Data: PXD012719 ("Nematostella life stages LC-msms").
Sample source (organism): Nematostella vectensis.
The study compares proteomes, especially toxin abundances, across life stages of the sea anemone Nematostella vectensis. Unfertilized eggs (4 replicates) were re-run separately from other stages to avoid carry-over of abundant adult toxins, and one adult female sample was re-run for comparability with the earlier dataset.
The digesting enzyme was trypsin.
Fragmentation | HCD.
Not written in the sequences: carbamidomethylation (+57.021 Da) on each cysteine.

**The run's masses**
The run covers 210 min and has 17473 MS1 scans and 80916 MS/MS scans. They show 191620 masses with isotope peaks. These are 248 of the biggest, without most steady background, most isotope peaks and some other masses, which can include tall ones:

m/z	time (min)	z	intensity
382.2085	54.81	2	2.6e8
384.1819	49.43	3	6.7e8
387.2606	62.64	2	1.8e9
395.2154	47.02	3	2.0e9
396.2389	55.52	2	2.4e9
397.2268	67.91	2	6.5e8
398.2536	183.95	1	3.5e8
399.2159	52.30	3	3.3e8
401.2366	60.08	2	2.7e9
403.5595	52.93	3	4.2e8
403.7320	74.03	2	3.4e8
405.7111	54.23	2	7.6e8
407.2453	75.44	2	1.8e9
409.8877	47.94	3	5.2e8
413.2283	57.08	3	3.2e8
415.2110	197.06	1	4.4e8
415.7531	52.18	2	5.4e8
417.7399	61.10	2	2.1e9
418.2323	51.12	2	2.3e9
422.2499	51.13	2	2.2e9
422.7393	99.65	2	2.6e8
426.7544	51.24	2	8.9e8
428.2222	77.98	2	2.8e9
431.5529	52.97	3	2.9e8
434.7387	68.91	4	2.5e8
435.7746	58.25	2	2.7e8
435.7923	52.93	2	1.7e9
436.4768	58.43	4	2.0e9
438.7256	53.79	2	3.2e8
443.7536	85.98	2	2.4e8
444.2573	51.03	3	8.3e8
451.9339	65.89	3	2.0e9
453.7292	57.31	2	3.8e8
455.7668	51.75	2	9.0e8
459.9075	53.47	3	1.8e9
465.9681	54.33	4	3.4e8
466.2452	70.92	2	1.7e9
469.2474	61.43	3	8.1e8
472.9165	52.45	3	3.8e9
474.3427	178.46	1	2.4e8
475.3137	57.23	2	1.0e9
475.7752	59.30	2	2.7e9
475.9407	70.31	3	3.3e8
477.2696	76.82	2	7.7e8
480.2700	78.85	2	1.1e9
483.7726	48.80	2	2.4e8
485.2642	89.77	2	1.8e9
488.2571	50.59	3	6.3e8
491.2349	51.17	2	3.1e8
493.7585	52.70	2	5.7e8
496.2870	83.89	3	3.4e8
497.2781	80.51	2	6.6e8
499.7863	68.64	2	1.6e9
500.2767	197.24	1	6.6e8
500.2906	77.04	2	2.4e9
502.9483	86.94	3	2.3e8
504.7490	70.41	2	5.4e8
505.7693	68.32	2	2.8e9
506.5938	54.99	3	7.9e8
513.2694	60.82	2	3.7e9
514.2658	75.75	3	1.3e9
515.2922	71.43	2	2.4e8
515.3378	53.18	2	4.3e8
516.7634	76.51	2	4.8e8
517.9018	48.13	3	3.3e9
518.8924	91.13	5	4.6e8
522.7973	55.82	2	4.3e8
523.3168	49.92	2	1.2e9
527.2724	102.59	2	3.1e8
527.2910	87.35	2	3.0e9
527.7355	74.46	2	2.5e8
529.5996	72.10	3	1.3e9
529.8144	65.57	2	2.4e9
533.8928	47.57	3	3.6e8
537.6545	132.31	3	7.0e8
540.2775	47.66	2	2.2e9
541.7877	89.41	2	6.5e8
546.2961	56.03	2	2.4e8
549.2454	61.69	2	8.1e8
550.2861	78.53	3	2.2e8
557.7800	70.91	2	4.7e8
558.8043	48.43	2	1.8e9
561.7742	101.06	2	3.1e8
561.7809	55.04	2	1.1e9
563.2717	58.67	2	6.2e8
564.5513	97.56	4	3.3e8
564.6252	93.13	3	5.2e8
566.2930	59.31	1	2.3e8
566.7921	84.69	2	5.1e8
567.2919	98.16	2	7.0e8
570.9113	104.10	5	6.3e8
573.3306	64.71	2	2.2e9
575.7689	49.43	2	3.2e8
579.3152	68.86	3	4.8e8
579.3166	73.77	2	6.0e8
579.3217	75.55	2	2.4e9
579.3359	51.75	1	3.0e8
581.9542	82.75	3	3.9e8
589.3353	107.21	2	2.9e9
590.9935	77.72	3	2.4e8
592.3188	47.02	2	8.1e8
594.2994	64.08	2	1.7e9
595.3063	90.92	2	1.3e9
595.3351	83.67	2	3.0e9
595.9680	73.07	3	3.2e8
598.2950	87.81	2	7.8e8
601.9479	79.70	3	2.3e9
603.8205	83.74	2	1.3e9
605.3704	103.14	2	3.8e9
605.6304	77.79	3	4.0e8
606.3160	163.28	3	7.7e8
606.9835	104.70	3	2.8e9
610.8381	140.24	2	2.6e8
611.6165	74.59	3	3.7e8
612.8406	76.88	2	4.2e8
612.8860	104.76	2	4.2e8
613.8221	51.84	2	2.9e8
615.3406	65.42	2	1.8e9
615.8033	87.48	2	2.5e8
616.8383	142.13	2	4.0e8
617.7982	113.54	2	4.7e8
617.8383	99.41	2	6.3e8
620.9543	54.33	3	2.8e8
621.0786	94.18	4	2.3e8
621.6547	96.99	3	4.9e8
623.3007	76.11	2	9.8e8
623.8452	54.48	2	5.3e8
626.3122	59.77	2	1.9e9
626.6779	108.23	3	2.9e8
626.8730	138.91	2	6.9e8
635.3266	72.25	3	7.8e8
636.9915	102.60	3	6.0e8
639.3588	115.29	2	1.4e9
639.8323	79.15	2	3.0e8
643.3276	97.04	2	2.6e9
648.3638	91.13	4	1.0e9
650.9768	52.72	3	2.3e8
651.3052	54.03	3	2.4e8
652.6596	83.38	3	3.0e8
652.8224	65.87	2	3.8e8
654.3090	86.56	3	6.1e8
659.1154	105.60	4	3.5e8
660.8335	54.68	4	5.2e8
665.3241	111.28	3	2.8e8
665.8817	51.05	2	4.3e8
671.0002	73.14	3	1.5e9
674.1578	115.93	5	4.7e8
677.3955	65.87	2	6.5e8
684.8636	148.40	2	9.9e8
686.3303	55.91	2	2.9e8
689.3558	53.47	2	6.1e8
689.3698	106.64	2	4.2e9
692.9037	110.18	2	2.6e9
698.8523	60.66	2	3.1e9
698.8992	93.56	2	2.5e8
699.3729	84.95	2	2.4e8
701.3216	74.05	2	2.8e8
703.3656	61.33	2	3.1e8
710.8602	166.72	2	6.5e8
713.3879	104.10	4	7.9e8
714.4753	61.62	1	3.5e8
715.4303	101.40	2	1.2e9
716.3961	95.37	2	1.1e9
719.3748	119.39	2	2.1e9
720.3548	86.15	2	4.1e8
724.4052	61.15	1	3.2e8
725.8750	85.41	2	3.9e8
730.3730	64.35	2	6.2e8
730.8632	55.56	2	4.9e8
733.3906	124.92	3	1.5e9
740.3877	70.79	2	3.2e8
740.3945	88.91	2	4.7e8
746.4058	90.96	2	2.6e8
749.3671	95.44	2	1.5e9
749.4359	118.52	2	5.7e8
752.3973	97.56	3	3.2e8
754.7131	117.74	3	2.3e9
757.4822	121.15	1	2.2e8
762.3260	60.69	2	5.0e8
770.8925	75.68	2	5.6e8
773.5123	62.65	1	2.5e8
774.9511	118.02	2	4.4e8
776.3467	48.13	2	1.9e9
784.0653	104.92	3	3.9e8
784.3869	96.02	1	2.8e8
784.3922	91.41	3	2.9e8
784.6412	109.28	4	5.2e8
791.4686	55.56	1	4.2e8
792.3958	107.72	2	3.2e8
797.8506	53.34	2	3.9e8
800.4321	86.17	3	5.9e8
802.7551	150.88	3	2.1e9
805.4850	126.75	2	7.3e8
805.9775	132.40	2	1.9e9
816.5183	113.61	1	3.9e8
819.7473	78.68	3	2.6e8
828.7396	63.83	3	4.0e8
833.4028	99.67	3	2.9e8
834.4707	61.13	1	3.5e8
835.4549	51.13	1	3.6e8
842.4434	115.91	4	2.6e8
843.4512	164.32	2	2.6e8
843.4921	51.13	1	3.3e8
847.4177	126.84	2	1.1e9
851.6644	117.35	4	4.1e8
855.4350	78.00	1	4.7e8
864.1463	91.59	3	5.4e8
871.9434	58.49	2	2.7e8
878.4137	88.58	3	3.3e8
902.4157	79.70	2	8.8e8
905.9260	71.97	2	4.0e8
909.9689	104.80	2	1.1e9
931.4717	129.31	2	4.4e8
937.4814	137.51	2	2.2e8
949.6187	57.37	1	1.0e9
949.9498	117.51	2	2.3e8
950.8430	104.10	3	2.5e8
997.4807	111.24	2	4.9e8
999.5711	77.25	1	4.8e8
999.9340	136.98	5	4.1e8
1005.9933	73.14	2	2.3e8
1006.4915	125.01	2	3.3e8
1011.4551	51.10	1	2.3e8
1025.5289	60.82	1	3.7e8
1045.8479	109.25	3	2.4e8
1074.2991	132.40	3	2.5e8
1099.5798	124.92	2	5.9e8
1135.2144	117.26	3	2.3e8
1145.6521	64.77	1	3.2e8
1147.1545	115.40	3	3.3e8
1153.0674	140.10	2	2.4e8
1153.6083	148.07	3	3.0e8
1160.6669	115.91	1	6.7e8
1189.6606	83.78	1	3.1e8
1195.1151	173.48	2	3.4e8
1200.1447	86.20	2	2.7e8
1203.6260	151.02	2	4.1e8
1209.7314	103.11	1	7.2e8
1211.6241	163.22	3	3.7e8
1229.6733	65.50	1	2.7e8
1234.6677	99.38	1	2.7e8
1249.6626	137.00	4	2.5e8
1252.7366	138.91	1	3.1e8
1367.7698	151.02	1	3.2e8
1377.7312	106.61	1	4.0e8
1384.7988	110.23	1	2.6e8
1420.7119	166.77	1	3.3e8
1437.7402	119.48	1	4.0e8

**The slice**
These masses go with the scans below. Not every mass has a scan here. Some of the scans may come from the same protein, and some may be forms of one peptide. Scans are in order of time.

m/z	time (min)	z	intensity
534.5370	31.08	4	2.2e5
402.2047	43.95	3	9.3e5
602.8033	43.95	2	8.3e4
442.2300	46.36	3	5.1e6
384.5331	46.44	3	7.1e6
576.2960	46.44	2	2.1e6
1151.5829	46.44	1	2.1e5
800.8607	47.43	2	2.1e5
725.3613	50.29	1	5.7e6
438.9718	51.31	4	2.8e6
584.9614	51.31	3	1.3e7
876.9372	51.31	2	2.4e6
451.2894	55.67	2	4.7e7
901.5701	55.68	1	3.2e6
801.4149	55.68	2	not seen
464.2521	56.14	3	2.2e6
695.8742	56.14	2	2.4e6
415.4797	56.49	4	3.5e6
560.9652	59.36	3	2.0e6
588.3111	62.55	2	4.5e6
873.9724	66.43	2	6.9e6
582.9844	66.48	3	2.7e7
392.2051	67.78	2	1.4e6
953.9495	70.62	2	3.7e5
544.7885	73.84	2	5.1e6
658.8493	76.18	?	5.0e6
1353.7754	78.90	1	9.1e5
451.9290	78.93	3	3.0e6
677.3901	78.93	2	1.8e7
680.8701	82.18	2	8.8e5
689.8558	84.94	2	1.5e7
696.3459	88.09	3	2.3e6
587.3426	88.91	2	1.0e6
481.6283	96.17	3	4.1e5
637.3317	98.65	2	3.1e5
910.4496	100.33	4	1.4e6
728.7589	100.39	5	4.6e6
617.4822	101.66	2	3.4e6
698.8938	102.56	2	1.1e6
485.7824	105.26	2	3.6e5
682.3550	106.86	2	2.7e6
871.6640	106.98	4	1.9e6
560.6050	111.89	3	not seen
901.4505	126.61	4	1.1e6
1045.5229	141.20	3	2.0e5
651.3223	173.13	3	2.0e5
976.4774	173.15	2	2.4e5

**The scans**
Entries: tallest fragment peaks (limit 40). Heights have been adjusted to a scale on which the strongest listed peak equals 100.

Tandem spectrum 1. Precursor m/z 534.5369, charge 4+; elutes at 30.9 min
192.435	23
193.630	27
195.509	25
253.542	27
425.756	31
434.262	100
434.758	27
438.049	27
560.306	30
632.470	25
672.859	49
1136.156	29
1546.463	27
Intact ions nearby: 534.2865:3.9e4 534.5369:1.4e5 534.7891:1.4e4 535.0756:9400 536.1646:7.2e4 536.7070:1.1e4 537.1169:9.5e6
Potential peptides:
#1 VAHEKPQPQHDKRPPGGGAK at M+1 (confidence 60%)
Protein: Death-associated protein 1 (NEMVEDRAFT_v1g82268, A7RHN6), if the peptide is right
Ions assigned: [(434.262, "y9++"), (560.306, "y11++"), (672.859, "y13++"), (425.756, "y9-NH3++")]

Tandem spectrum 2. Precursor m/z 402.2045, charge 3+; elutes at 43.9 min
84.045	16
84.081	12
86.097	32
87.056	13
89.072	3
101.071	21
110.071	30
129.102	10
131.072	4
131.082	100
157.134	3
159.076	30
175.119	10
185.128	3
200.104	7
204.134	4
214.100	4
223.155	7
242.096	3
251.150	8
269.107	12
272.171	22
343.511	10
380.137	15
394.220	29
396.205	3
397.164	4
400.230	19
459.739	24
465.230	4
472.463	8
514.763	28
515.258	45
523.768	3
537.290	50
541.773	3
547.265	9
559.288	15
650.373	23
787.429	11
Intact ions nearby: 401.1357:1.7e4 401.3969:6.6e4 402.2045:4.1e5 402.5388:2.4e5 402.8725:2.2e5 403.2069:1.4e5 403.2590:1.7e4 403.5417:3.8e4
Potential peptides:
#1 SAQMHIHQPR (confidence 99%)
Protein: Death-associated protein 1 (NEMVEDRAFT_v1g82268, A7RHN6)
Ions assigned: [(175.119, "y1"), (272.171, "y2"), (400.230, "y3"), (537.290, "y4"), (650.373, "y5"), (787.429, "y6"), (394.220, "y6++"), (459.739, "y7++"), (523.768, "y8++"), (559.288, "y9++"), (159.076, "b2"), (515.258, "y8-NH3++"), (131.082, "a2"), (396.205, "parent-H2O+++"), (200.104, "internal AQ"), (223.155, "internal HI-CO"), (251.150, "internal HI"), (269.107, "internal MH"), (397.164, "internal QMH"), (84.045, "imm(Q-NH3)"), (86.097, "imm(L/I)"), (101.071, "imm(Q)"), (110.071, "imm(H)")]

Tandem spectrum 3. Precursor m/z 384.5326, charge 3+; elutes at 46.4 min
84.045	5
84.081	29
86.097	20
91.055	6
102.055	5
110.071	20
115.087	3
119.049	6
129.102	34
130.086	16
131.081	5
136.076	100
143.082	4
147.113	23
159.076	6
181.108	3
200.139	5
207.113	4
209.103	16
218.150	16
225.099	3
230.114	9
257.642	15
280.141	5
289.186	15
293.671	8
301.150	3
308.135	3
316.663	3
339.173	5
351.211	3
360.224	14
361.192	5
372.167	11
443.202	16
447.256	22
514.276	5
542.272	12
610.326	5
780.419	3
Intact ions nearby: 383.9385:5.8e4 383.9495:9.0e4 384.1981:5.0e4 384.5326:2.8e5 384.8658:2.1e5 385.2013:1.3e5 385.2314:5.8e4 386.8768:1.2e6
Potential peptides:
#1 YAHAVYSAAAK (confidence 99%)
Protein: Oligomycin sensitivity conferral protein (NEMVEDRAFT_v1g94346, A7RV43)
Ions assigned: [(147.113, "y1"), (218.150, "y2"), (289.186, "y3"), (360.224, "y4"), (447.256, "y5"), (780.419, "y8"), (372.167, "b3"), (443.202, "b4"), (542.272, "b5"), (129.102, "y1-H2O"), (130.086, "y1-NH3"), (200.139, "y2-H2O"), (207.113, "a2"), (514.276, "a5"), (115.087, "internal AA-CO"), (131.081, "internal SA-CO"), (143.082, "internal AA"), (159.076, "internal SA"), (181.108, "internal AH-CO"), (209.103, "internal AH"), (230.114, "internal SAA"), (280.141, "internal AHA"), (301.150, "internal SAAA"), (84.081, "imm(K-NH3)"), (110.071, "imm(H)"), (136.076, "imm(Y)")]

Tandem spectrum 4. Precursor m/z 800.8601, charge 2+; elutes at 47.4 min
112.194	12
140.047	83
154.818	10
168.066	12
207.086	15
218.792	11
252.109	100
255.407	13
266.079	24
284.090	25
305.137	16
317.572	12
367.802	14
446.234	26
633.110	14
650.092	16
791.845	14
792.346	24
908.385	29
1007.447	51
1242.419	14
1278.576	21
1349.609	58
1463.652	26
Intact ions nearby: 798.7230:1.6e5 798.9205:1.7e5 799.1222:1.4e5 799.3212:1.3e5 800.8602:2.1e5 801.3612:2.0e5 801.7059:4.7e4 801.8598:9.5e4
Potential peptides:
#1 HNAGDVVCSTNPSSR (confidence 90%)
Protein: DNA polymerase alpha subunit B (NEMVEDRAFT_v1g166478, A7S4W9)
Ions assigned: [(446.234, "y4"), (908.385, "y8"), (1007.447, "y9"), (1278.576, "y12"), (1349.609, "y13"), (1463.652, "y14"), (252.109, "b2"), (305.137, "b3-H2O"), (791.845, "parent-H2O++"), (792.346, "parent-NH3++")]

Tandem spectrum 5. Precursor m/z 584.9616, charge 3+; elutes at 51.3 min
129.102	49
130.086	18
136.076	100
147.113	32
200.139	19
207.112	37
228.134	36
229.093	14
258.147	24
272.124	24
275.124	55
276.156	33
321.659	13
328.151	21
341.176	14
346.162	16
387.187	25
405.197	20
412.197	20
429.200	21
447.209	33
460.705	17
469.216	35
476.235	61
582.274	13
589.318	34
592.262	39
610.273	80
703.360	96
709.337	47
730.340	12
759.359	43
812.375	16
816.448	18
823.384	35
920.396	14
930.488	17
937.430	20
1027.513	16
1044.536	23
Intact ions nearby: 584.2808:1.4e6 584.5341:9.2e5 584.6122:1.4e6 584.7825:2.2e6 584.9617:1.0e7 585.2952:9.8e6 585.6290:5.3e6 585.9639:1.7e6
Potential peptides:
#1 HHATYVNNLNIAEEK (confidence 99%)
Protein: Superoxide dismutase (NEMVEDRAFT_v1g236349, A7RHP7)
Ions assigned: [(147.113, "y1"), (276.156, "y2"), (405.197, "y3"), (476.235, "y4"), (589.318, "y5"), (703.360, "y6"), (816.448, "y7"), (930.488, "y8"), (1044.536, "y9"), (275.124, "b2"), (346.162, "b3"), (447.209, "b4"), (610.273, "b5"), (709.337, "b6"), (823.384, "b7"), (412.197, "b7++"), (937.430, "b8"), (469.216, "b8++"), (129.102, "y1-H2O"), (130.086, "y1-NH3"), (258.147, "y2-H2O"), (387.187, "y3-H2O"), (1027.513, "y9-NH3"), (328.151, "b3-H2O"), (429.200, "b4-H2O"), (592.262, "b5-H2O"), (920.396, "b8-NH3"), (460.705, "b8-NH3++"), (582.274, "a5"), (200.139, "internal NL-CO"), (228.134, "internal NL"), (229.093, "internal NN"), (136.076, "imm(Y)")]

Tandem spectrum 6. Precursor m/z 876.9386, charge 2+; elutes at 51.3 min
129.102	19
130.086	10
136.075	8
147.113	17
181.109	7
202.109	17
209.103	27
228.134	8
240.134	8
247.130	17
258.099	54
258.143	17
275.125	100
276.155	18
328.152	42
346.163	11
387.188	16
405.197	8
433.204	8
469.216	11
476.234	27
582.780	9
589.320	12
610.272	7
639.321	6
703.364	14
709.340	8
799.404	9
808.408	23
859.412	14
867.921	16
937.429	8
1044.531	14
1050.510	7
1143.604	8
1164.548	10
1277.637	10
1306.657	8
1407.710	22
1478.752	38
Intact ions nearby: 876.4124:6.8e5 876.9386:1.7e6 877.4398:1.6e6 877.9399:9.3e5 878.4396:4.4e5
Same neutral mass as scan 5, at another charge and at about the same time. Recurring here: scan 5's b8++, y1, y2, y3, y4, y5, y6 and y9.
Potential peptides:
#1 HHATYVNNLNIAEEK (confidence 99%)
Protein: Superoxide dismutase (NEMVEDRAFT_v1g236349, A7RHP7)
Ions assigned: [(147.113, "y1"), (276.155, "y2"), (405.197, "y3"), (476.234, "y4"), (589.320, "y5"), (703.364, "y6"), (1044.531, "y9"), (1143.604, "y10"), (1306.657, "y11"), (1407.710, "y12"), (1478.752, "y13"), (808.408, "y14++"), (275.125, "b2"), (346.163, "b3"), (610.272, "b5"), (709.340, "b6"), (937.429, "b8"), (469.216, "b8++"), (1050.510, "b9"), (1164.548, "b10"), (582.780, "b10++"), (1277.637, "b11"), (639.321, "b11++"), (129.102, "y1-H2O"), (130.086, "y1-NH3"), (258.143, "y2-H2O"), (387.188, "y3-H2O"), (328.152, "b3-H2O"), (247.130, "a2"), (867.921, "parent-H2O++"), (181.109, "internal HA-CO"), (209.103, "internal HA"), (228.134, "internal NL"), (136.075, "imm(Y)")]

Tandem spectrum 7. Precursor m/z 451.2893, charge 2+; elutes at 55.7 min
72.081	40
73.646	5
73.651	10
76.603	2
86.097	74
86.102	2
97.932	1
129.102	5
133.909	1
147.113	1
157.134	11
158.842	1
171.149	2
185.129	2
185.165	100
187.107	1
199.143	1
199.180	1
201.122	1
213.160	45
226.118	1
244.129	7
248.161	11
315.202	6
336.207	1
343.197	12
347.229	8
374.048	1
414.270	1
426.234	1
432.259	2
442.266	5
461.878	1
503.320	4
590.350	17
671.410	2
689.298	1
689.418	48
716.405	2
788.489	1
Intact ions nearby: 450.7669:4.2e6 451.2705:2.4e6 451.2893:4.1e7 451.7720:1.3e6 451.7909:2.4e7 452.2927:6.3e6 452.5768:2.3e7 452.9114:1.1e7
Potential peptides:
#1 LVVSGVVTK (confidence 99%)
Protein: Death-associated protein 1 (NEMVEDRAFT_v1g82268, A7RHN6)
Ions assigned: [(147.113, "y1"), (248.161, "y2"), (347.229, "y3"), (503.320, "y5"), (590.350, "y6"), (689.418, "y7"), (788.489, "y8"), (213.160, "b2"), (129.102, "y1-H2O"), (671.410, "y7-H2O"), (336.207, "y7-H2O++"), (185.165, "a2"), (171.149, "internal VV-CO"), (187.107, "internal VS"), (199.143, "internal VV"), (201.122, "internal VT"), (226.118, "internal VSG-H2O"), (244.129, "internal VSG"), (343.197, "internal VVSG"), (72.081, "imm(V)"), (86.097, "imm(L/I)")]

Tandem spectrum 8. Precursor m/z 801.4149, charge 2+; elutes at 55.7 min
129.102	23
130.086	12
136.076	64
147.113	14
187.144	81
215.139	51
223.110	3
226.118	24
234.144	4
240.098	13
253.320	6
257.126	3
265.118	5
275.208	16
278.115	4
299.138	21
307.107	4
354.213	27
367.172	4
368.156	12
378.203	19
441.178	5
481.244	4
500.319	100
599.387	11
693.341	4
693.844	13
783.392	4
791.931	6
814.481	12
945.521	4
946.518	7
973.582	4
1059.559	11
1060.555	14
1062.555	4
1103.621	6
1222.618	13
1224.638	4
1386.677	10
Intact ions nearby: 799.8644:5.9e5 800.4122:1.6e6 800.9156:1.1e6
Potential peptides: unidentified

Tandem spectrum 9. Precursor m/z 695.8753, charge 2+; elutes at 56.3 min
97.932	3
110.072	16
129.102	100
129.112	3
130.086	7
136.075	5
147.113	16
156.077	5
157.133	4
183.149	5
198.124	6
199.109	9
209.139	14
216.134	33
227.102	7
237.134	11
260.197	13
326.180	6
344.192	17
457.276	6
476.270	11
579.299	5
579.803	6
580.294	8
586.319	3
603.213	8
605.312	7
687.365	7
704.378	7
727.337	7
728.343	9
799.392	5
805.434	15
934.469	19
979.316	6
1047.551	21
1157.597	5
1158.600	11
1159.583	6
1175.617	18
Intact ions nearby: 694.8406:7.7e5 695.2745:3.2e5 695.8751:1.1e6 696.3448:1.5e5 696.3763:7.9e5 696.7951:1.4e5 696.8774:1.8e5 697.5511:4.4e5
Potential peptides:
#1 SKQLETVESELK (confidence 99%)
Protein: Oligomycin sensitivity conferral protein (NEMVEDRAFT_v1g94346, A7RV43)
Ions assigned: [(147.113, "y1"), (260.197, "y2"), (476.270, "y4"), (605.312, "y5"), (704.378, "y6"), (805.434, "y7"), (934.469, "y8"), (1047.551, "y9"), (1175.617, "y10"), (216.134, "b2"), (344.192, "b3"), (457.276, "b4"), (586.319, "b5"), (687.365, "b6"), (129.102, "y1-H2O"), (130.086, "y1-NH3"), (1157.597, "y10-H2O"), (579.299, "y10-H2O++"), (579.803, "y10-NH3++"), (198.124, "b2-H2O"), (199.109, "b2-NH3"), (326.180, "b3-H2O")]

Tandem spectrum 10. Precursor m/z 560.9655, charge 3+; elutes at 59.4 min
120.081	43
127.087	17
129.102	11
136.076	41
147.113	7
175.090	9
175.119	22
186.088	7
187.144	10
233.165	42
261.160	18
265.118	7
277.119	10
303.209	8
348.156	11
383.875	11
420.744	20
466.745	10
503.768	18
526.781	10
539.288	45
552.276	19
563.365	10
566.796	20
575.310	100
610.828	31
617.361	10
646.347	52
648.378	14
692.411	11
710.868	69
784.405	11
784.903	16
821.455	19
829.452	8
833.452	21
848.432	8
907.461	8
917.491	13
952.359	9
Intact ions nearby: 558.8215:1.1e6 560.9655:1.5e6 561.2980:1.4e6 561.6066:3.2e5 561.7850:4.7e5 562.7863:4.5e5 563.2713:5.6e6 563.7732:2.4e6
Potential peptides:
#1 IFEAAPPDRPNGAIGR (confidence 99%)
Protein: RNA helicase (NEMVEDRAFT_v1g132292, A7SUG0)
Ions assigned: [(175.119, "y1"), (420.744, "y8++"), (526.781, "y10++"), (575.310, "y11++"), (610.828, "y12++"), (646.347, "y13++"), (710.868, "y14++"), (784.405, "y15++"), (261.160, "b2"), (566.796, "y11-NH3++"), (233.165, "a2"), (277.119, "internal FE"), (348.156, "internal FEA"), (120.081, "imm(F)"), (784.903, "y15++ isotope")]

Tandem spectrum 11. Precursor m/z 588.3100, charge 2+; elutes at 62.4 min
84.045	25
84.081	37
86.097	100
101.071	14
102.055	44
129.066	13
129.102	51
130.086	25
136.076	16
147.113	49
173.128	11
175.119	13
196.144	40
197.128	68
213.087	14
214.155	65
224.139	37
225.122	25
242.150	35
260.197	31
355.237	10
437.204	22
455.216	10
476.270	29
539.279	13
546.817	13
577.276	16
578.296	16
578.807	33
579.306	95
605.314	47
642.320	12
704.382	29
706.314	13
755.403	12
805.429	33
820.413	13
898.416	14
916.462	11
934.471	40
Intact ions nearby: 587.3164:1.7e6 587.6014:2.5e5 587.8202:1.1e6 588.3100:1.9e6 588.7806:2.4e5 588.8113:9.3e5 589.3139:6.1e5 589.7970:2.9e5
Relative to scan 9, this peptide measures about 215.13 Da lighter. Shared peaks include scan 9's y1, y2, y4, y5, y6, y7 and y8. Shifted by that mass: that scan's b4 to 242.150 (b2 here).
Potential peptides:
#1 QLETVESELK (confidence 99%)
Protein: Oligomycin sensitivity conferral protein (NEMVEDRAFT_v1g94346, A7RV43)
Ions assigned: [(147.113, "y1"), (260.197, "y2"), (476.270, "y4"), (605.314, "y5"), (704.382, "y6"), (805.429, "y7"), (934.471, "y8"), (242.150, "b2"), (129.102, "y1-H2O"), (130.086, "y1-NH3"), (916.462, "y8-H2O"), (224.139, "b2-H2O"), (225.122, "b2-NH3"), (455.216, "b4-NH3"), (898.416, "b8-H2O"), (101.071, "a1"), (214.155, "a2"), (579.306, "parent-H2O++"), (84.045, "imm(E-H2O)"), (84.081, "imm(K-NH3)"), (86.097, "imm(L/I)"), (102.055, "imm(E)")]

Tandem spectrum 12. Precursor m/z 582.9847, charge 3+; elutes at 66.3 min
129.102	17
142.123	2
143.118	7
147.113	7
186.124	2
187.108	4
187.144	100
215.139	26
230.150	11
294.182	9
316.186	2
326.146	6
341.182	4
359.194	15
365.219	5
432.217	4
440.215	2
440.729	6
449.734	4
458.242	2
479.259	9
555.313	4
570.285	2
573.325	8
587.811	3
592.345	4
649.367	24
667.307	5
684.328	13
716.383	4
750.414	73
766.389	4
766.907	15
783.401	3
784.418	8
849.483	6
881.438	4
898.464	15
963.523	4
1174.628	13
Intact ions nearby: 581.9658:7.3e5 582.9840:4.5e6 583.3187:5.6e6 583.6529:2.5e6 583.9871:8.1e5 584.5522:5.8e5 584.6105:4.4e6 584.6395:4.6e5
Potential peptides:
#1 TLTKEPNNVTGLNAFK (confidence 99%)
Protein: Large ribosomal subunit protein eL28 (NEMVEDRAFT_v1g236761, A7RYT2)
Ions assigned: [(147.113, "y1"), (294.182, "y2"), (365.219, "y3"), (479.259, "y4"), (592.345, "y5"), (649.367, "y6"), (750.414, "y7"), (849.483, "y8"), (963.523, "y9"), (1174.628, "y11"), (587.811, "y11++"), (716.383, "y13++"), (766.907, "y14++"), (215.139, "b2"), (316.186, "b3"), (573.325, "b5"), (784.418, "b7"), (898.464, "b8"), (449.734, "b8++"), (129.102, "y1-H2O"), (555.313, "b5-H2O"), (881.438, "b8-NH3"), (440.729, "b8-H2O++"), (187.144, "a2"), (230.150, "internal TK"), (326.146, "internal PNN"), (341.182, "internal TKE-H2O"), (359.194, "internal TKE")]

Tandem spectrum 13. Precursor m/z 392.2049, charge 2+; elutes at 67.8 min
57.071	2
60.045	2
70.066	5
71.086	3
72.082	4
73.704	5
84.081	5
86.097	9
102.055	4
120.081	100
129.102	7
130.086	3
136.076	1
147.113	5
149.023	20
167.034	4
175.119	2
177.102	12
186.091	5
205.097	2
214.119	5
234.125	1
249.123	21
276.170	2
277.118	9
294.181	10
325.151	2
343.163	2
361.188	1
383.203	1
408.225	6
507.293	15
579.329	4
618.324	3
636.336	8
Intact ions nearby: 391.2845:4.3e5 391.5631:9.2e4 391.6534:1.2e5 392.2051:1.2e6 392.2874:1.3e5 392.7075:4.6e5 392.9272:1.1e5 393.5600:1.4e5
Potential peptides: no reliable match

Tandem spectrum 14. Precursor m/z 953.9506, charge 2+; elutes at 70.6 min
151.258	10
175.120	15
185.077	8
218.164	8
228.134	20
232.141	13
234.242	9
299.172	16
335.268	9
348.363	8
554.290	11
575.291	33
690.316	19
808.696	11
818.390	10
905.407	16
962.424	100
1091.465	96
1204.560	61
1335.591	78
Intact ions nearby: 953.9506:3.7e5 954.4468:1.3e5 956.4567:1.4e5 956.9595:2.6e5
Potential peptides:
#1 LNASSVMLEGSQDQSQGR (confidence 99%)
Protein: DNA polymerase alpha subunit B (NEMVEDRAFT_v1g166478, A7S4W9)
Ions assigned: [(175.120, "y1"), (232.141, "y2"), (575.291, "y5"), (690.316, "y6"), (818.390, "y7"), (905.407, "y8"), (962.424, "y9"), (1091.465, "y10"), (1204.560, "y11"), (1335.591, "y12"), (228.134, "b2"), (299.172, "b3"), (554.290, "b6-H2O")]

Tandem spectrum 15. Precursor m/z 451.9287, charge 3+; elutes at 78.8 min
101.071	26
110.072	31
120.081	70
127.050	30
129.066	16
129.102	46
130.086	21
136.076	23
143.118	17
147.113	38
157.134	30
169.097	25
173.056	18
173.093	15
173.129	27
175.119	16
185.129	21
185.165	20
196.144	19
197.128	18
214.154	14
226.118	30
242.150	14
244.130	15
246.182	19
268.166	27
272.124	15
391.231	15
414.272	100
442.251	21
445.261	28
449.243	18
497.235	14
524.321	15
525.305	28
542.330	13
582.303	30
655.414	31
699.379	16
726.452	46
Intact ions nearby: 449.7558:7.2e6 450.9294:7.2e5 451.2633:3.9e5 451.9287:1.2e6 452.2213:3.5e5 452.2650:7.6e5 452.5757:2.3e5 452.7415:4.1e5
Potential peptides:
#1 GDVATAIALQPAVK (confidence 99%)
Protein: Superoxide dismutase (NEMVEDRAFT_v1g236349, A7RHP7)
Ions assigned: [(147.113, "y1"), (246.182, "y2"), (414.272, "y4"), (542.330, "y5"), (655.414, "y6"), (726.452, "y7"), (173.056, "b2"), (272.124, "b3"), (129.102, "y1-H2O"), (130.086, "y1-NH3"), (525.305, "y5-NH3"), (497.235, "b6-H2O"), (244.130, "a3"), (268.166, "internal PAV"), (101.071, "imm(Q)")]

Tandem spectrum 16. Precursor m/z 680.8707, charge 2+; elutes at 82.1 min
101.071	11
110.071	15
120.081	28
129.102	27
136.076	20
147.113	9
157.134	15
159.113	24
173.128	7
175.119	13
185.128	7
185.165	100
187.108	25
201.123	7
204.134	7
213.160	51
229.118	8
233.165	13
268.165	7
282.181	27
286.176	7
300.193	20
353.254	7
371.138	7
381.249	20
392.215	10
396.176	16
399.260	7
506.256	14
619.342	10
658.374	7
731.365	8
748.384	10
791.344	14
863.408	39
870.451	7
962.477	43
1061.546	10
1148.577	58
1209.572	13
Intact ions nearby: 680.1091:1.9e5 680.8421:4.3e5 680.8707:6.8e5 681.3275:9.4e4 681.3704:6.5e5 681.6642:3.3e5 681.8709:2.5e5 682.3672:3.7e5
Potential peptides:
#1 LVSVVDELNSTGK (confidence 99%)
Protein: ATP-grasp domain-containing protein (NEMVEDRAFT_v1g237361, A7SLX8)
Ions assigned: [(147.113, "y1"), (204.134, "y2"), (392.215, "y4"), (506.256, "y5"), (619.342, "y6"), (748.384, "y7"), (863.408, "y8"), (962.477, "y9"), (1061.546, "y10"), (1148.577, "y11"), (213.160, "b2"), (300.193, "b3"), (399.260, "b4"), (129.102, "y1-H2O"), (187.108, "y2-NH3"), (731.365, "y7-NH3"), (282.181, "b3-H2O"), (381.249, "b4-H2O"), (185.165, "a2"), (268.165, "internal VSV-H2O"), (286.176, "internal VSV")]

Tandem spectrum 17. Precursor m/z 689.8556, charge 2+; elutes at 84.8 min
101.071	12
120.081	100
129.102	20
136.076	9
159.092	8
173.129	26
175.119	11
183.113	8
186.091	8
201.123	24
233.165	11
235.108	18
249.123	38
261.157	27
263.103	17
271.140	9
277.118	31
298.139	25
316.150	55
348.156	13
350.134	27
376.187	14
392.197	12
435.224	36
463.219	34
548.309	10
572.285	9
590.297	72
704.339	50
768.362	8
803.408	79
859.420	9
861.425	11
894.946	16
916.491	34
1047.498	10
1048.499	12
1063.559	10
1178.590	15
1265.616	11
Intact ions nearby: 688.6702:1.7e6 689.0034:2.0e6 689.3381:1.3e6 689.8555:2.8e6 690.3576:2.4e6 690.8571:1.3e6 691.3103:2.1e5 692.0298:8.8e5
Potential peptides:
#1 LSDFIVNPTMNK (confidence 99%)
Protein: Oligomycin sensitivity conferral protein (NEMVEDRAFT_v1g94346, A7RV43)
Ions assigned: [(261.157, "y2"), (392.197, "y3"), (590.297, "y5"), (704.339, "y6"), (803.408, "y7"), (916.491, "y8"), (1063.559, "y9"), (1178.590, "y10"), (1265.616, "y11"), (201.123, "b2"), (316.150, "b3"), (463.219, "b4"), (129.102, "y1-H2O"), (572.285, "y5-H2O"), (183.113, "b2-H2O"), (298.139, "b3-H2O"), (173.129, "a2"), (435.224, "a4"), (235.108, "internal DF-CO"), (263.103, "internal DF"), (350.134, "internal SDF"), (376.187, "internal DFI"), (120.081, "imm(F)")]

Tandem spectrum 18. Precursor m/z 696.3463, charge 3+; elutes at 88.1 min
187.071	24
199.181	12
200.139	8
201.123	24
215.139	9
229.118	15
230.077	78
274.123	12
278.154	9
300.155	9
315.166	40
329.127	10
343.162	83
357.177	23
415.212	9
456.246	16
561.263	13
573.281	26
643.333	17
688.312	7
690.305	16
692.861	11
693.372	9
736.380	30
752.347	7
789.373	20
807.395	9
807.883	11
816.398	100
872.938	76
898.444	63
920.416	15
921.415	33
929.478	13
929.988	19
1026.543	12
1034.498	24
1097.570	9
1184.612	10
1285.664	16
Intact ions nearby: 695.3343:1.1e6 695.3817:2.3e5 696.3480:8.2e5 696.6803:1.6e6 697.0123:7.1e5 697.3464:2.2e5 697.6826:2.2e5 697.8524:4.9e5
Potential peptides:
#1 [+43.0058]-GEIICSVTSAKPLDASHMK (confidence 85%)
Protein: Oligomycin sensitivity conferral protein (NEMVEDRAFT_v1g94346, A7RV43)
Ions assigned: [(278.154, "y2"), (415.212, "y3"), (573.281, "y5"), (688.312, "y6"), (898.444, "y8"), (1026.543, "y9"), (1097.570, "y10"), (1184.612, "y11"), (1285.664, "y12"), (643.333, "y12++"), (692.861, "y13++"), (736.380, "y14++"), (816.398, "y15++"), (872.938, "y16++"), (929.478, "y17++"), (230.077, "b2"), (343.162, "b3"), (456.246, "b4"), (807.395, "y15-H2O++"), (807.883, "y15-NH3++"), (315.166, "a3"), (187.071, "internal DA"), (200.139, "internal AK"), (201.123, "internal VT"), (229.118, "internal LD"), (274.123, "internal IC"), (300.155, "internal LDA"), (929.988, "y17++ isotope")]

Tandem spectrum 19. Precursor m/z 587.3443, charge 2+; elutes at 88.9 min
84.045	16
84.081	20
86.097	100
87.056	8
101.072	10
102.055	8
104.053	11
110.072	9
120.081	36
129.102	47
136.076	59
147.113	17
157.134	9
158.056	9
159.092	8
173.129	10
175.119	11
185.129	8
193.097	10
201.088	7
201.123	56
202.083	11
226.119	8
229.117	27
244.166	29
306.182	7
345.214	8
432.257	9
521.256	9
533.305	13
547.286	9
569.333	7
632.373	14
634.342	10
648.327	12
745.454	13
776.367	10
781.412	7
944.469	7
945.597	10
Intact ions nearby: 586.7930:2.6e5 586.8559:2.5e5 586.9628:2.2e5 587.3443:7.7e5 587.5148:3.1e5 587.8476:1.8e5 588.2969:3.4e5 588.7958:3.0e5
Potential peptides:
#1 VESLLVSAISR (confidence 99%)
Protein: RNA helicase (NEMVEDRAFT_v1g132292, A7SUG0)
Ions assigned: [(175.119, "y1"), (533.305, "y5"), (632.373, "y6"), (745.454, "y7"), (229.117, "b2"), (201.123, "a2"), (84.045, "imm(E-H2O)"), (86.097, "imm(L/I)"), (102.055, "imm(E)")]
Probable co-eluting peptide: DIYFITGESK, 2+, precursor 586.80. Ions: y1 147.113, y5 521.256, y6 634.342, y7 781.412, y8 944.469

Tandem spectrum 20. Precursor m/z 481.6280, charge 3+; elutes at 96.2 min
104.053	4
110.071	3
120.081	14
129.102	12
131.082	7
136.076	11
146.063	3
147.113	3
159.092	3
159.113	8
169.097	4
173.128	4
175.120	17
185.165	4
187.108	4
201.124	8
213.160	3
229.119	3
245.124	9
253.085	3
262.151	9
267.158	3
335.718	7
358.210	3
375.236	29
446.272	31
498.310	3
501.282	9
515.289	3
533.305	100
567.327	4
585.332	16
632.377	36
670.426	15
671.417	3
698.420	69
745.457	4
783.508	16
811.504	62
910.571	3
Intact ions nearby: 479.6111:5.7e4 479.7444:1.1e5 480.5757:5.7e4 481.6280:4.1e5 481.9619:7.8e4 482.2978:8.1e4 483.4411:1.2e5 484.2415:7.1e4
Compared with scan 19, the neutral mass is about 269.19 Da heavier. The peaks in common include that scan's y1, y5, y6 and y7.
Potential peptides:
#1 IRVESLLVSAISR (confidence 99%)
Protein: RNA helicase (NEMVEDRAFT_v1g132292, A7SUG0)
Ions assigned: [(175.120, "y1"), (262.151, "y2"), (375.236, "y3"), (446.272, "y4"), (533.305, "y5"), (267.158, "y5++"), (632.377, "y6"), (745.457, "y7"), (585.332, "b5"), (698.420, "b6"), (811.504, "b7"), (910.571, "b8"), (245.124, "y2-NH3"), (358.210, "y3-NH3"), (515.289, "y5-H2O"), (567.327, "b5-H2O"), (670.426, "a6"), (783.508, "a7"), (159.113, "internal VS-CO"), (169.097, "internal VS-H2O"), (173.128, "internal SL-CO"), (185.165, "internal LV-CO"), (187.108, "internal VS"), (201.124, "internal SL"), (213.160, "internal LV"), (229.119, "internal VE")]

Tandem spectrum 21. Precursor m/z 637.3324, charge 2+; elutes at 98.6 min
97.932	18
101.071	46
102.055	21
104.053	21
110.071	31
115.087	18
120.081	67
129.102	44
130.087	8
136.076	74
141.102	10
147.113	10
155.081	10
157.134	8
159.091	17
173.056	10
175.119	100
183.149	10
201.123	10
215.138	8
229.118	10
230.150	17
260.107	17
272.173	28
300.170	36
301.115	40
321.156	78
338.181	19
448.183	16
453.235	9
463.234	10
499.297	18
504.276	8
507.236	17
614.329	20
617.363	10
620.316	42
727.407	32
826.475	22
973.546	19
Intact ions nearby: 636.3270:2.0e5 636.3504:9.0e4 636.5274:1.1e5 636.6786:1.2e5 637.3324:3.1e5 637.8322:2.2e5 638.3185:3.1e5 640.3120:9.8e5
Potential peptides:
#1 DGQFVIDLNPR (confidence 99%)
Protein: ATP-grasp domain-containing protein (NEMVEDRAFT_v1g237361, A7SLX8)
Ions assigned: [(175.119, "y1"), (272.173, "y2"), (499.297, "y4"), (614.329, "y5"), (727.407, "y6"), (826.475, "y7"), (973.546, "y8"), (173.056, "b2"), (301.115, "b3"), (448.183, "b4"), (101.071, "imm(Q)"), (120.081, "imm(F)")]

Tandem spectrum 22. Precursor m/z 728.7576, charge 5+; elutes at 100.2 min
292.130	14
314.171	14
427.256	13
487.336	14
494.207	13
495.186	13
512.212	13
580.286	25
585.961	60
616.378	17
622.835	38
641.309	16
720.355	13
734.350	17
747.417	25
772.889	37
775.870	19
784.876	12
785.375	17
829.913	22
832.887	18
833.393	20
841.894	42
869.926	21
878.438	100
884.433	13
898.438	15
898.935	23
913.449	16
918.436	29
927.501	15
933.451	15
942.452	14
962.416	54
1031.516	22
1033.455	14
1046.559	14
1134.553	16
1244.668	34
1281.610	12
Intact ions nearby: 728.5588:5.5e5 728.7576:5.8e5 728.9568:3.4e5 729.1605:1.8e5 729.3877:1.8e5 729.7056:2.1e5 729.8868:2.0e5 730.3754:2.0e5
Potential peptides:
#1 FNGGGHLNHSIFWTNLSPNGGGEPTGELMEAIKR at M+2 (confidence 85%)
Protein: Superoxide dismutase (NEMVEDRAFT_v1g236349, A7RHP7)
Ions assigned: [(487.336, "y4"), (616.378, "y5"), (747.417, "y6"), (1046.559, "y9"), (1244.668, "y11"), (622.835, "y11++"), (772.889, "y15++"), (829.913, "y16++"), (878.438, "y17++"), (585.961, "y17+++"), (1134.553, "b11"), (1281.610, "b12"), (641.309, "b12++"), (734.350, "b13++"), (784.876, "b14++"), (841.894, "b15++"), (898.438, "b16++"), (869.926, "y17-NH3++"), (913.449, "y18-NH3++"), (775.870, "b14-H2O++"), (832.887, "b15-H2O++"), (314.171, "internal EAI"), (512.212, "internal PNGGGE"), (785.375, "b14++ isotope"), (833.393, "b15-H2O++ isotope"), (898.935, "b16++ isotope")]

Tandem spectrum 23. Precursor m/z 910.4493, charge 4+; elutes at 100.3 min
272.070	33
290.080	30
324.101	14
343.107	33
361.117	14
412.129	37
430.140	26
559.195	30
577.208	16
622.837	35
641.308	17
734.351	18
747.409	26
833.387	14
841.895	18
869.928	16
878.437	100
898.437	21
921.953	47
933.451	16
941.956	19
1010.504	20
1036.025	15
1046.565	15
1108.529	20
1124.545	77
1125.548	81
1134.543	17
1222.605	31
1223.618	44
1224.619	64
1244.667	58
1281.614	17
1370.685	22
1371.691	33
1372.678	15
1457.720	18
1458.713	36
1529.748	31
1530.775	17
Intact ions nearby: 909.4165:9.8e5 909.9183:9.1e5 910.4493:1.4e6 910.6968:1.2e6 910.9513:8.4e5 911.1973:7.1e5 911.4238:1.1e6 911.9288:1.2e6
Potential peptides:
#1 FNGGGHLNHSIFWTNLSPNGGGEPTGELMEAIKR at M+1 (confidence 90%)
Protein: Superoxide dismutase (NEMVEDRAFT_v1g236349, A7RHP7)
Ions assigned: [(1046.565, "y9"), (1244.667, "y11"), (622.837, "y11++"), (878.437, "y17++"), (921.953, "y18++"), (1134.543, "b11"), (1281.614, "b12"), (641.308, "b12++"), (734.351, "b13++"), (841.895, "b15++"), (898.437, "b16++"), (941.956, "b17++"), (869.928, "y17-NH3++"), (833.387, "b15-NH3++")]

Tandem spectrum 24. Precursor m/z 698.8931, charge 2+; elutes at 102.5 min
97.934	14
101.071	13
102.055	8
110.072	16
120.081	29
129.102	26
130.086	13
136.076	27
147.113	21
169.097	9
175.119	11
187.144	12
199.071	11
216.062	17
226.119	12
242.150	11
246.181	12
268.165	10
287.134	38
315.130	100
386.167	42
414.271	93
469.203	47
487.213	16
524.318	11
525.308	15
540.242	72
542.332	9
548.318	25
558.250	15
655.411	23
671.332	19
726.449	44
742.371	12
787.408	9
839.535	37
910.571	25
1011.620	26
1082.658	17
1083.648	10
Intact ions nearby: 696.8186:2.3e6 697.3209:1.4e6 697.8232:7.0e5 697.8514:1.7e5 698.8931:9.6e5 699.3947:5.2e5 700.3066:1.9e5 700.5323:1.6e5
Compared with scan 15, this peptide measures about 43.01 Da heavier. Recurring here: that scan's y1, y2, y4, y5, y6 and y7. Shifted by that mass: that scan's b2 to 216.062, b3 to 315.130.
Potential peptides:
#1 [+43.0058]-GDVATAIALQPAVK (confidence 90%)
Protein: Superoxide dismutase (NEMVEDRAFT_v1g236349, A7RHP7)
Ions assigned: [(147.113, "y1"), (246.181, "y2"), (414.271, "y4"), (542.332, "y5"), (655.411, "y6"), (726.449, "y7"), (839.535, "y8"), (910.571, "y9"), (1011.620, "y10"), (1082.658, "y11"), (216.062, "b2"), (315.130, "b3"), (386.167, "b4"), (487.213, "b5"), (558.250, "b6"), (671.332, "b7"), (742.371, "b8"), (129.102, "y1-H2O"), (130.086, "y1-NH3"), (525.308, "y5-NH3"), (469.203, "b5-H2O"), (540.242, "b6-H2O"), (287.134, "a3"), (169.097, "internal PA"), (226.119, "internal QP"), (242.150, "internal LQ"), (268.165, "internal PAV"), (101.071, "imm(Q)")]

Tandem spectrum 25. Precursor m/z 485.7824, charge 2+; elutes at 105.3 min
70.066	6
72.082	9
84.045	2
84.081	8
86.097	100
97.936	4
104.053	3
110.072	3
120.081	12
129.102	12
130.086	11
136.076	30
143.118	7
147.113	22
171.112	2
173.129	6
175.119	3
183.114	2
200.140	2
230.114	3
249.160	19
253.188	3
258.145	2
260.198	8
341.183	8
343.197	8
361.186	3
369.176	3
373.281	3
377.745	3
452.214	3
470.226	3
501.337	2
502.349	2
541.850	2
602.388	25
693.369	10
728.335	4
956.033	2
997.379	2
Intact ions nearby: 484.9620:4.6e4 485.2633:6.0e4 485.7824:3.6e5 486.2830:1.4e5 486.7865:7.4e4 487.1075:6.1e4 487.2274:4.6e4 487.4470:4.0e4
Potential peptides:
#1 [-17.0265]-QSGLTQLLK (confidence 99%)
Protein: Oligomycin sensitivity conferral protein (NEMVEDRAFT_v1g94346, A7RV43)
Ions assigned: [(147.113, "y1"), (260.198, "y2"), (373.281, "y3"), (501.337, "y4"), (602.388, "y5"), (369.176, "b4"), (470.226, "b5"), (129.102, "y1-H2O"), (130.086, "y1-NH3"), (377.745, "y7-H2O++"), (452.214, "b5-H2O"), (84.045, "a1"), (341.183, "a4"), (143.118, "internal GL-CO"), (171.112, "internal GL"), (230.114, "internal TQ"), (258.145, "internal SGL"), (343.197, "internal LTQ"), (84.081, "imm(K-NH3)"), (86.097, "imm(L/I)")]

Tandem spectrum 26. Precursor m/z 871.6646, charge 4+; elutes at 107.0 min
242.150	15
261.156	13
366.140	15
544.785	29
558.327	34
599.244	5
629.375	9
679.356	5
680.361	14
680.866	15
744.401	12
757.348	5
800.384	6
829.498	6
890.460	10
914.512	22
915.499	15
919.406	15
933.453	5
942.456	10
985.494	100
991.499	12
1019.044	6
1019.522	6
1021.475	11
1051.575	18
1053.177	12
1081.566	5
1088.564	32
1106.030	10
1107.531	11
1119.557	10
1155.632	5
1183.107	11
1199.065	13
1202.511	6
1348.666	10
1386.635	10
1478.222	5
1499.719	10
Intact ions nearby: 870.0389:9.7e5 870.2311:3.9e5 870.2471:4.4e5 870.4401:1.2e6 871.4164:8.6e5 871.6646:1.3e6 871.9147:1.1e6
Potential peptides:
#1 FN[+0.9840]GGGHLNHSIFWTNLSPNGGGEPTGELMEAIK at M+1 (confidence 45%)
#2 FNGGGHLNHSIFWTN[+0.9840]LSPNGGGEPTGELMEAIK at M+1 (confidence 5%)
#3 FNGGGHLN[+0.9840]HSIFWTNLSPNGGGEPTGELMEAIK at M+1 (confidence 5%)
Protein: Superoxide dismutase (NEMVEDRAFT_v1g236349, A7RHP7), if the peptide is right
Ions assigned, taking the likeliest candidate: [(890.460, "y8"), (991.499, "y9"), (1088.564, "y10"), (544.785, "y10++"), (800.384, "y16++")]

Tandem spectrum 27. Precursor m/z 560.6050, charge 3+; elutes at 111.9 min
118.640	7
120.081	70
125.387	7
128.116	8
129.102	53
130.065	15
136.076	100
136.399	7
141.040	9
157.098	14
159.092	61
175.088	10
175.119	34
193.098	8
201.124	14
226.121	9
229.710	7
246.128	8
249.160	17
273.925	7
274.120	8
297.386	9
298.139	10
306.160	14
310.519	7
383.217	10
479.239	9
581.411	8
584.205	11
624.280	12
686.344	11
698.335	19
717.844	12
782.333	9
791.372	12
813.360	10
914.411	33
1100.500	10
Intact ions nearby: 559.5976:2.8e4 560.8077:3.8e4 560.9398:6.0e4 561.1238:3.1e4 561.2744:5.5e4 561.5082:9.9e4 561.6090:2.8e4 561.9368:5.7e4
Potential peptides:
#1 VGYLFWTDWEAHR (confidence 99%)
Protein: EGF-like domain-containing protein (NEMVEDRAFT_v1g177505, A7RGB1)
Ions assigned: [(175.119, "y1"), (383.217, "y3"), (698.335, "y5"), (813.360, "y6"), (914.411, "y7"), (1100.500, "y8"), (624.280, "y9++"), (157.098, "b2"), (129.102, "a2"), (120.081, "imm(F)"), (136.076, "imm(Y)"), (159.092, "imm(W)")]

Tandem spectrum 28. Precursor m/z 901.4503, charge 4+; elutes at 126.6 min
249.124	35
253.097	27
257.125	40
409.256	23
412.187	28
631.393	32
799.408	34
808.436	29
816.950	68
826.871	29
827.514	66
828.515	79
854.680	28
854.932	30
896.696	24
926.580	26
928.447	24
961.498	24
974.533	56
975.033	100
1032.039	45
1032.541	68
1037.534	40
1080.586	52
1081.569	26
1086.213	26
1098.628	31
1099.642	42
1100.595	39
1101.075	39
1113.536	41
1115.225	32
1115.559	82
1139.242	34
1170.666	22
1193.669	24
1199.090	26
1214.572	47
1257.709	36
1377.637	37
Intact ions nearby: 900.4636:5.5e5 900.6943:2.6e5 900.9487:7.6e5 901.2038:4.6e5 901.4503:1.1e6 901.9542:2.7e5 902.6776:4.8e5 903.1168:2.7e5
Potential peptides:
#1 NAASFNDEKYFIHDFPAPPVMYLDYLRPIR at M+3 (confidence 55%)
Protein: ATP-grasp domain-containing protein (NEMVEDRAFT_v1g237361, A7SLX8), if the peptide is right
Ions assigned: [(409.256, "y6++"), (816.950, "y13++"), (974.533, "y16++"), (1032.039, "y17++"), (1086.213, "y26+++"), (1115.225, "y27+++"), (257.125, "b3"), (826.871, "b14++"), (808.436, "y13-NH3++"), (975.033, "y16++ isotope"), (1032.541, "y17++ isotope"), (1115.559, "y27+++ isotope")]

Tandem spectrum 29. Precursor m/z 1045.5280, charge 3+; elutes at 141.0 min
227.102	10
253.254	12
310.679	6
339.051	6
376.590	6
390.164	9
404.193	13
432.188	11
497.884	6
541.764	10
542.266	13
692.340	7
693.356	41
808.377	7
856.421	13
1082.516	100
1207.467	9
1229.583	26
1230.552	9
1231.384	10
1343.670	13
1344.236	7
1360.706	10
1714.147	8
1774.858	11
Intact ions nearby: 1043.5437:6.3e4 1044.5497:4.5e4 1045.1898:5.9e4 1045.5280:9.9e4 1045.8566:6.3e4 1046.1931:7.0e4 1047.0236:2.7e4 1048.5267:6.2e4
Potential peptides:
#1 QTVTISGLFAQDVPNGYLFPEYPSSFQK at M+1 (confidence 50%)
#2 QTVTISGLFAQDVPN[+0.9840]GYLFPEYPSSFQK (confidence 5%)
Either deamidation, or the instrument picked a heavier isotope.
Protein: ATP-grasp domain-containing protein (NEMVEDRAFT_v1g237361, A7SLX8), if the peptide is right
Ions assigned, taking the likeliest candidate: [(693.356, "y6"), (856.421, "y7"), (1082.516, "y9"), (541.764, "y9++"), (1229.583, "y10"), (1360.706, "b13"), (1774.858, "b17-NH3"), (227.102, "internal PE"), (390.164, "internal PEY"), (432.188, "internal PNGY"), (692.340, "internal PNGYLF"), (542.266, "y9++ isotope")]

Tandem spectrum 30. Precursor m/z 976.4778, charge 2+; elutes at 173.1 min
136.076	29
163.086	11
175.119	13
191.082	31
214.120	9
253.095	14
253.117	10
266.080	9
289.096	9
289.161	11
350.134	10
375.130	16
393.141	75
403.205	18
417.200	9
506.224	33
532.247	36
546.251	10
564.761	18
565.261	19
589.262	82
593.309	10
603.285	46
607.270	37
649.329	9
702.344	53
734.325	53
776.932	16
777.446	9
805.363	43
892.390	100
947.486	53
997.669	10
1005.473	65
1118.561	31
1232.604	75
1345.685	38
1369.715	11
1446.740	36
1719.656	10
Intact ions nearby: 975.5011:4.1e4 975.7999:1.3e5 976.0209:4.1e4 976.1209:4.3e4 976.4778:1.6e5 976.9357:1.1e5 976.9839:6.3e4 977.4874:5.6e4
Potential peptides:
#1 [+43.0058]-FSDLTINLLSAMAENNR (confidence 90%)
Protein: Oligomycin sensitivity conferral protein (NEMVEDRAFT_v1g94346, A7RV43)
Ions assigned: [(175.119, "y1"), (289.161, "y2"), (403.205, "y3"), (532.247, "y4"), (603.285, "y5"), (734.325, "y6"), (805.363, "y7"), (892.390, "y8"), (1005.473, "y9"), (1118.561, "y10"), (1232.604, "y11"), (1345.685, "y12"), (1446.740, "y13"), (191.082, "b1"), (393.141, "b3"), (506.224, "b4"), (607.270, "b5"), (947.486, "b8"), (375.130, "b3-H2O"), (589.262, "b5-H2O"), (702.344, "b6-H2O"), (163.086, "a1"), (417.200, "internal SDLT")]

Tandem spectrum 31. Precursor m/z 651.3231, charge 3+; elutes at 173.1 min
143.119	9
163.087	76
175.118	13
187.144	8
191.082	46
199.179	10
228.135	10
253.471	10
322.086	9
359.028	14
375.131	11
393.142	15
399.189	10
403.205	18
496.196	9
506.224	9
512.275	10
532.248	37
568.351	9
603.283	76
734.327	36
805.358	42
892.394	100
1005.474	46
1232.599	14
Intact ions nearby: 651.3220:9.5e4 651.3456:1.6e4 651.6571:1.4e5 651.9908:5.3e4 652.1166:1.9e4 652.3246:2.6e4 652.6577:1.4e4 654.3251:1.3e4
The same neutral mass as scan 30, at another charge and at about the same time. Recurring here: scan 30's y3, y4, y5, y6, y7, y8, y9 and y11.
Potential peptides:
#1 [+43.0058]-FSDLTINLLSAMAENNR (confidence 85%)
Protein: Oligomycin sensitivity conferral protein (NEMVEDRAFT_v1g94346, A7RV43)
Ions assigned: [(175.118, "y1"), (403.205, "y3"), (532.248, "y4"), (603.283, "y5"), (734.327, "y6"), (805.358, "y7"), (892.394, "y8"), (1005.474, "y9"), (1232.599, "y11"), (191.082, "b1"), (393.142, "b3"), (506.224, "b4"), (375.131, "b3-H2O"), (163.087, "a1"), (228.135, "internal IN")]

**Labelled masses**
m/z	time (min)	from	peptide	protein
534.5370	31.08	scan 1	VAHEKPQPQHDKRPPGGGAK at M+1 (uncertain)	Death-associated protein 1 (A7RHN6), if the peptide is right
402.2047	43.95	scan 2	SAQMHIHQPR	Death-associated protein 1 (A7RHN6)
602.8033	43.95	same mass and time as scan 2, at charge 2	SAQMHIHQPR	Death-associated protein 1 (A7RHN6)
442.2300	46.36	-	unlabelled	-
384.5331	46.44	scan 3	YAHAVYSAAAK	Oligomycin sensitivity conferral protein (A7RV43)
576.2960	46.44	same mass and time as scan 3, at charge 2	YAHAVYSAAAK	Oligomycin sensitivity conferral protein (A7RV43)
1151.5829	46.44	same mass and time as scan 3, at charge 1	YAHAVYSAAAK	Oligomycin sensitivity conferral protein (A7RV43)
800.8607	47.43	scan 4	HNAGDVVCSTNPSSR	DNA polymerase alpha subunit B (A7S4W9)
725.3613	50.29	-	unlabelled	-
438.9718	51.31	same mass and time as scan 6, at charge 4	HHATYVNNLNIAEEK	Superoxide dismutase (A7RHP7)
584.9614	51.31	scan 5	HHATYVNNLNIAEEK	Superoxide dismutase (A7RHP7)
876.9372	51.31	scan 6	HHATYVNNLNIAEEK	Superoxide dismutase (A7RHP7)
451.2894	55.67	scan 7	LVVSGVVTK	Death-associated protein 1 (A7RHN6)
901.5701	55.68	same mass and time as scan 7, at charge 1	LVVSGVVTK	Death-associated protein 1 (A7RHN6)
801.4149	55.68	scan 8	unlabelled	-
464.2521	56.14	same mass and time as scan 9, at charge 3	SKQLETVESELK	Oligomycin sensitivity conferral protein (A7RV43)
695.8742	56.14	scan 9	SKQLETVESELK	Oligomycin sensitivity conferral protein (A7RV43)
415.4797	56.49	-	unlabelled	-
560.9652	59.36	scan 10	IFEAAPPDRPNGAIGR	RNA helicase (A7SUG0)
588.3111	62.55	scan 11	QLETVESELK	Oligomycin sensitivity conferral protein (A7RV43)
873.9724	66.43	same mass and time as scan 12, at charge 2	TLTKEPNNVTGLNAFK	Large ribosomal subunit protein eL28 (A7RYT2)
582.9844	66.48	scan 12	TLTKEPNNVTGLNAFK	Large ribosomal subunit protein eL28 (A7RYT2)
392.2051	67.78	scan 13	unlabelled	-
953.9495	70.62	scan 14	LNASSVMLEGSQDQSQGR	DNA polymerase alpha subunit B (A7S4W9)
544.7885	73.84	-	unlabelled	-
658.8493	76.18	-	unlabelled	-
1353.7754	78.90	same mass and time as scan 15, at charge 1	GDVATAIALQPAVK	Superoxide dismutase (A7RHP7)
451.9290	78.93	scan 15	GDVATAIALQPAVK	Superoxide dismutase (A7RHP7)
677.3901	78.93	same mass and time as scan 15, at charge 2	GDVATAIALQPAVK	Superoxide dismutase (A7RHP7)
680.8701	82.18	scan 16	LVSVVDELNSTGK	ATP-grasp domain-containing protein (A7SLX8)
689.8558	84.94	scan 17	LSDFIVNPTMNK	Oligomycin sensitivity conferral protein (A7RV43)
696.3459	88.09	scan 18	[+43.0058]-GEIICSVTSAKPLDASHMK	Oligomycin sensitivity conferral protein (A7RV43)
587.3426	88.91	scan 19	VESLLVSAISR	RNA helicase (A7SUG0)
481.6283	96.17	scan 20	IRVESLLVSAISR	RNA helicase (A7SUG0)
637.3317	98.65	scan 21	DGQFVIDLNPR	ATP-grasp domain-containing protein (A7SLX8)
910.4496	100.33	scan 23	FNGGGHLNHSIFWTNLSPNGGGEPTGELMEAIKR at M+1	Superoxide dismutase (A7RHP7)
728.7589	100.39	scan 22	FNGGGHLNHSIFWTNLSPNGGGEPTGELMEAIKR at M+2	Superoxide dismutase (A7RHP7)
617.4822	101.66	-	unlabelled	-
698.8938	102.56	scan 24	[+43.0058]-GDVATAIALQPAVK	Superoxide dismutase (A7RHP7)
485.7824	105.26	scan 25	[-17.0265]-QSGLTQLLK	Oligomycin sensitivity conferral protein (A7RV43)
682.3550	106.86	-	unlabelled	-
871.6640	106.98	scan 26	FN[+0.9840]GGGHLNHSIFWTNLSPNGGGEPTGELMEAIK at M+1 (only a guess)	Superoxide dismutase (A7RHP7), if the peptide is right
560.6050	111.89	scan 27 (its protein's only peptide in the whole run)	VGYLFWTDWEAHR	EGF-like domain-containing protein (A7RGB1) (rests on one peptide)
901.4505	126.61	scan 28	NAASFNDEKYFIHDFPAPPVMYLDYLRPIR at M+3 (uncertain)	ATP-grasp domain-containing protein (A7SLX8), if the peptide is right
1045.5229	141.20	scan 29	QTVTISGLFAQDVPNGYLFPEYPSSFQK at M+1 (uncertain)	ATP-grasp domain-containing protein (A7SLX8), if the peptide is right
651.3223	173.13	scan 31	[+43.0058]-FSDLTINLLSAMAENNR	Oligomycin sensitivity conferral protein (A7RV43)
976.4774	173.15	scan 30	[+43.0058]-FSDLTINLLSAMAENNR	Oligomycin sensitivity conferral protein (A7RV43)

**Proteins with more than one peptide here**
- Scans 2 and 7: 2 peptides of Death-associated protein 1 (NEMVEDRAFT_v1g82268, A7RHN6). These scans cover residues 1-9 and 41-50 of its 52 residues. Scan 1 may belong here too.
- Scans 3, 9, 11, 17, 18, 25, 30 and 31: 7 peptides of Oligomycin sensitivity conferral protein (NEMVEDRAFT_v1g94346, A7RV43). These scans cover residues 40-62, 74-85, 89-97, 101-117 and 137-155 of its 213 residues.
- Scans 4 and 14: 2 peptides of DNA polymerase alpha subunit B (NEMVEDRAFT_v1g166478, A7S4W9). These scans cover residues 167-181 and 267-284 of its 607 residues.
- Scans 5, 6, 15, 22, 23 and 24: 3 peptides of Superoxide dismutase (NEMVEDRAFT_v1g236349, A7RHP7). These scans cover residues 53-67 and 75-122 of its 221 residues. Scan 26 may belong here too.
- Scans 10, 19 and 20: 3 peptides of RNA helicase (NEMVEDRAFT_v1g132292, A7SUG0). These scans cover residues 167-182 and 218-230 of its 469 residues.
- Scans 16 and 21: 2 peptides of ATP-grasp domain-containing protein (NEMVEDRAFT_v1g237361, A7SLX8). These scans cover residues 290-300 and 337-349 of its 390 residues. Scans 28 and 29 may belong here too.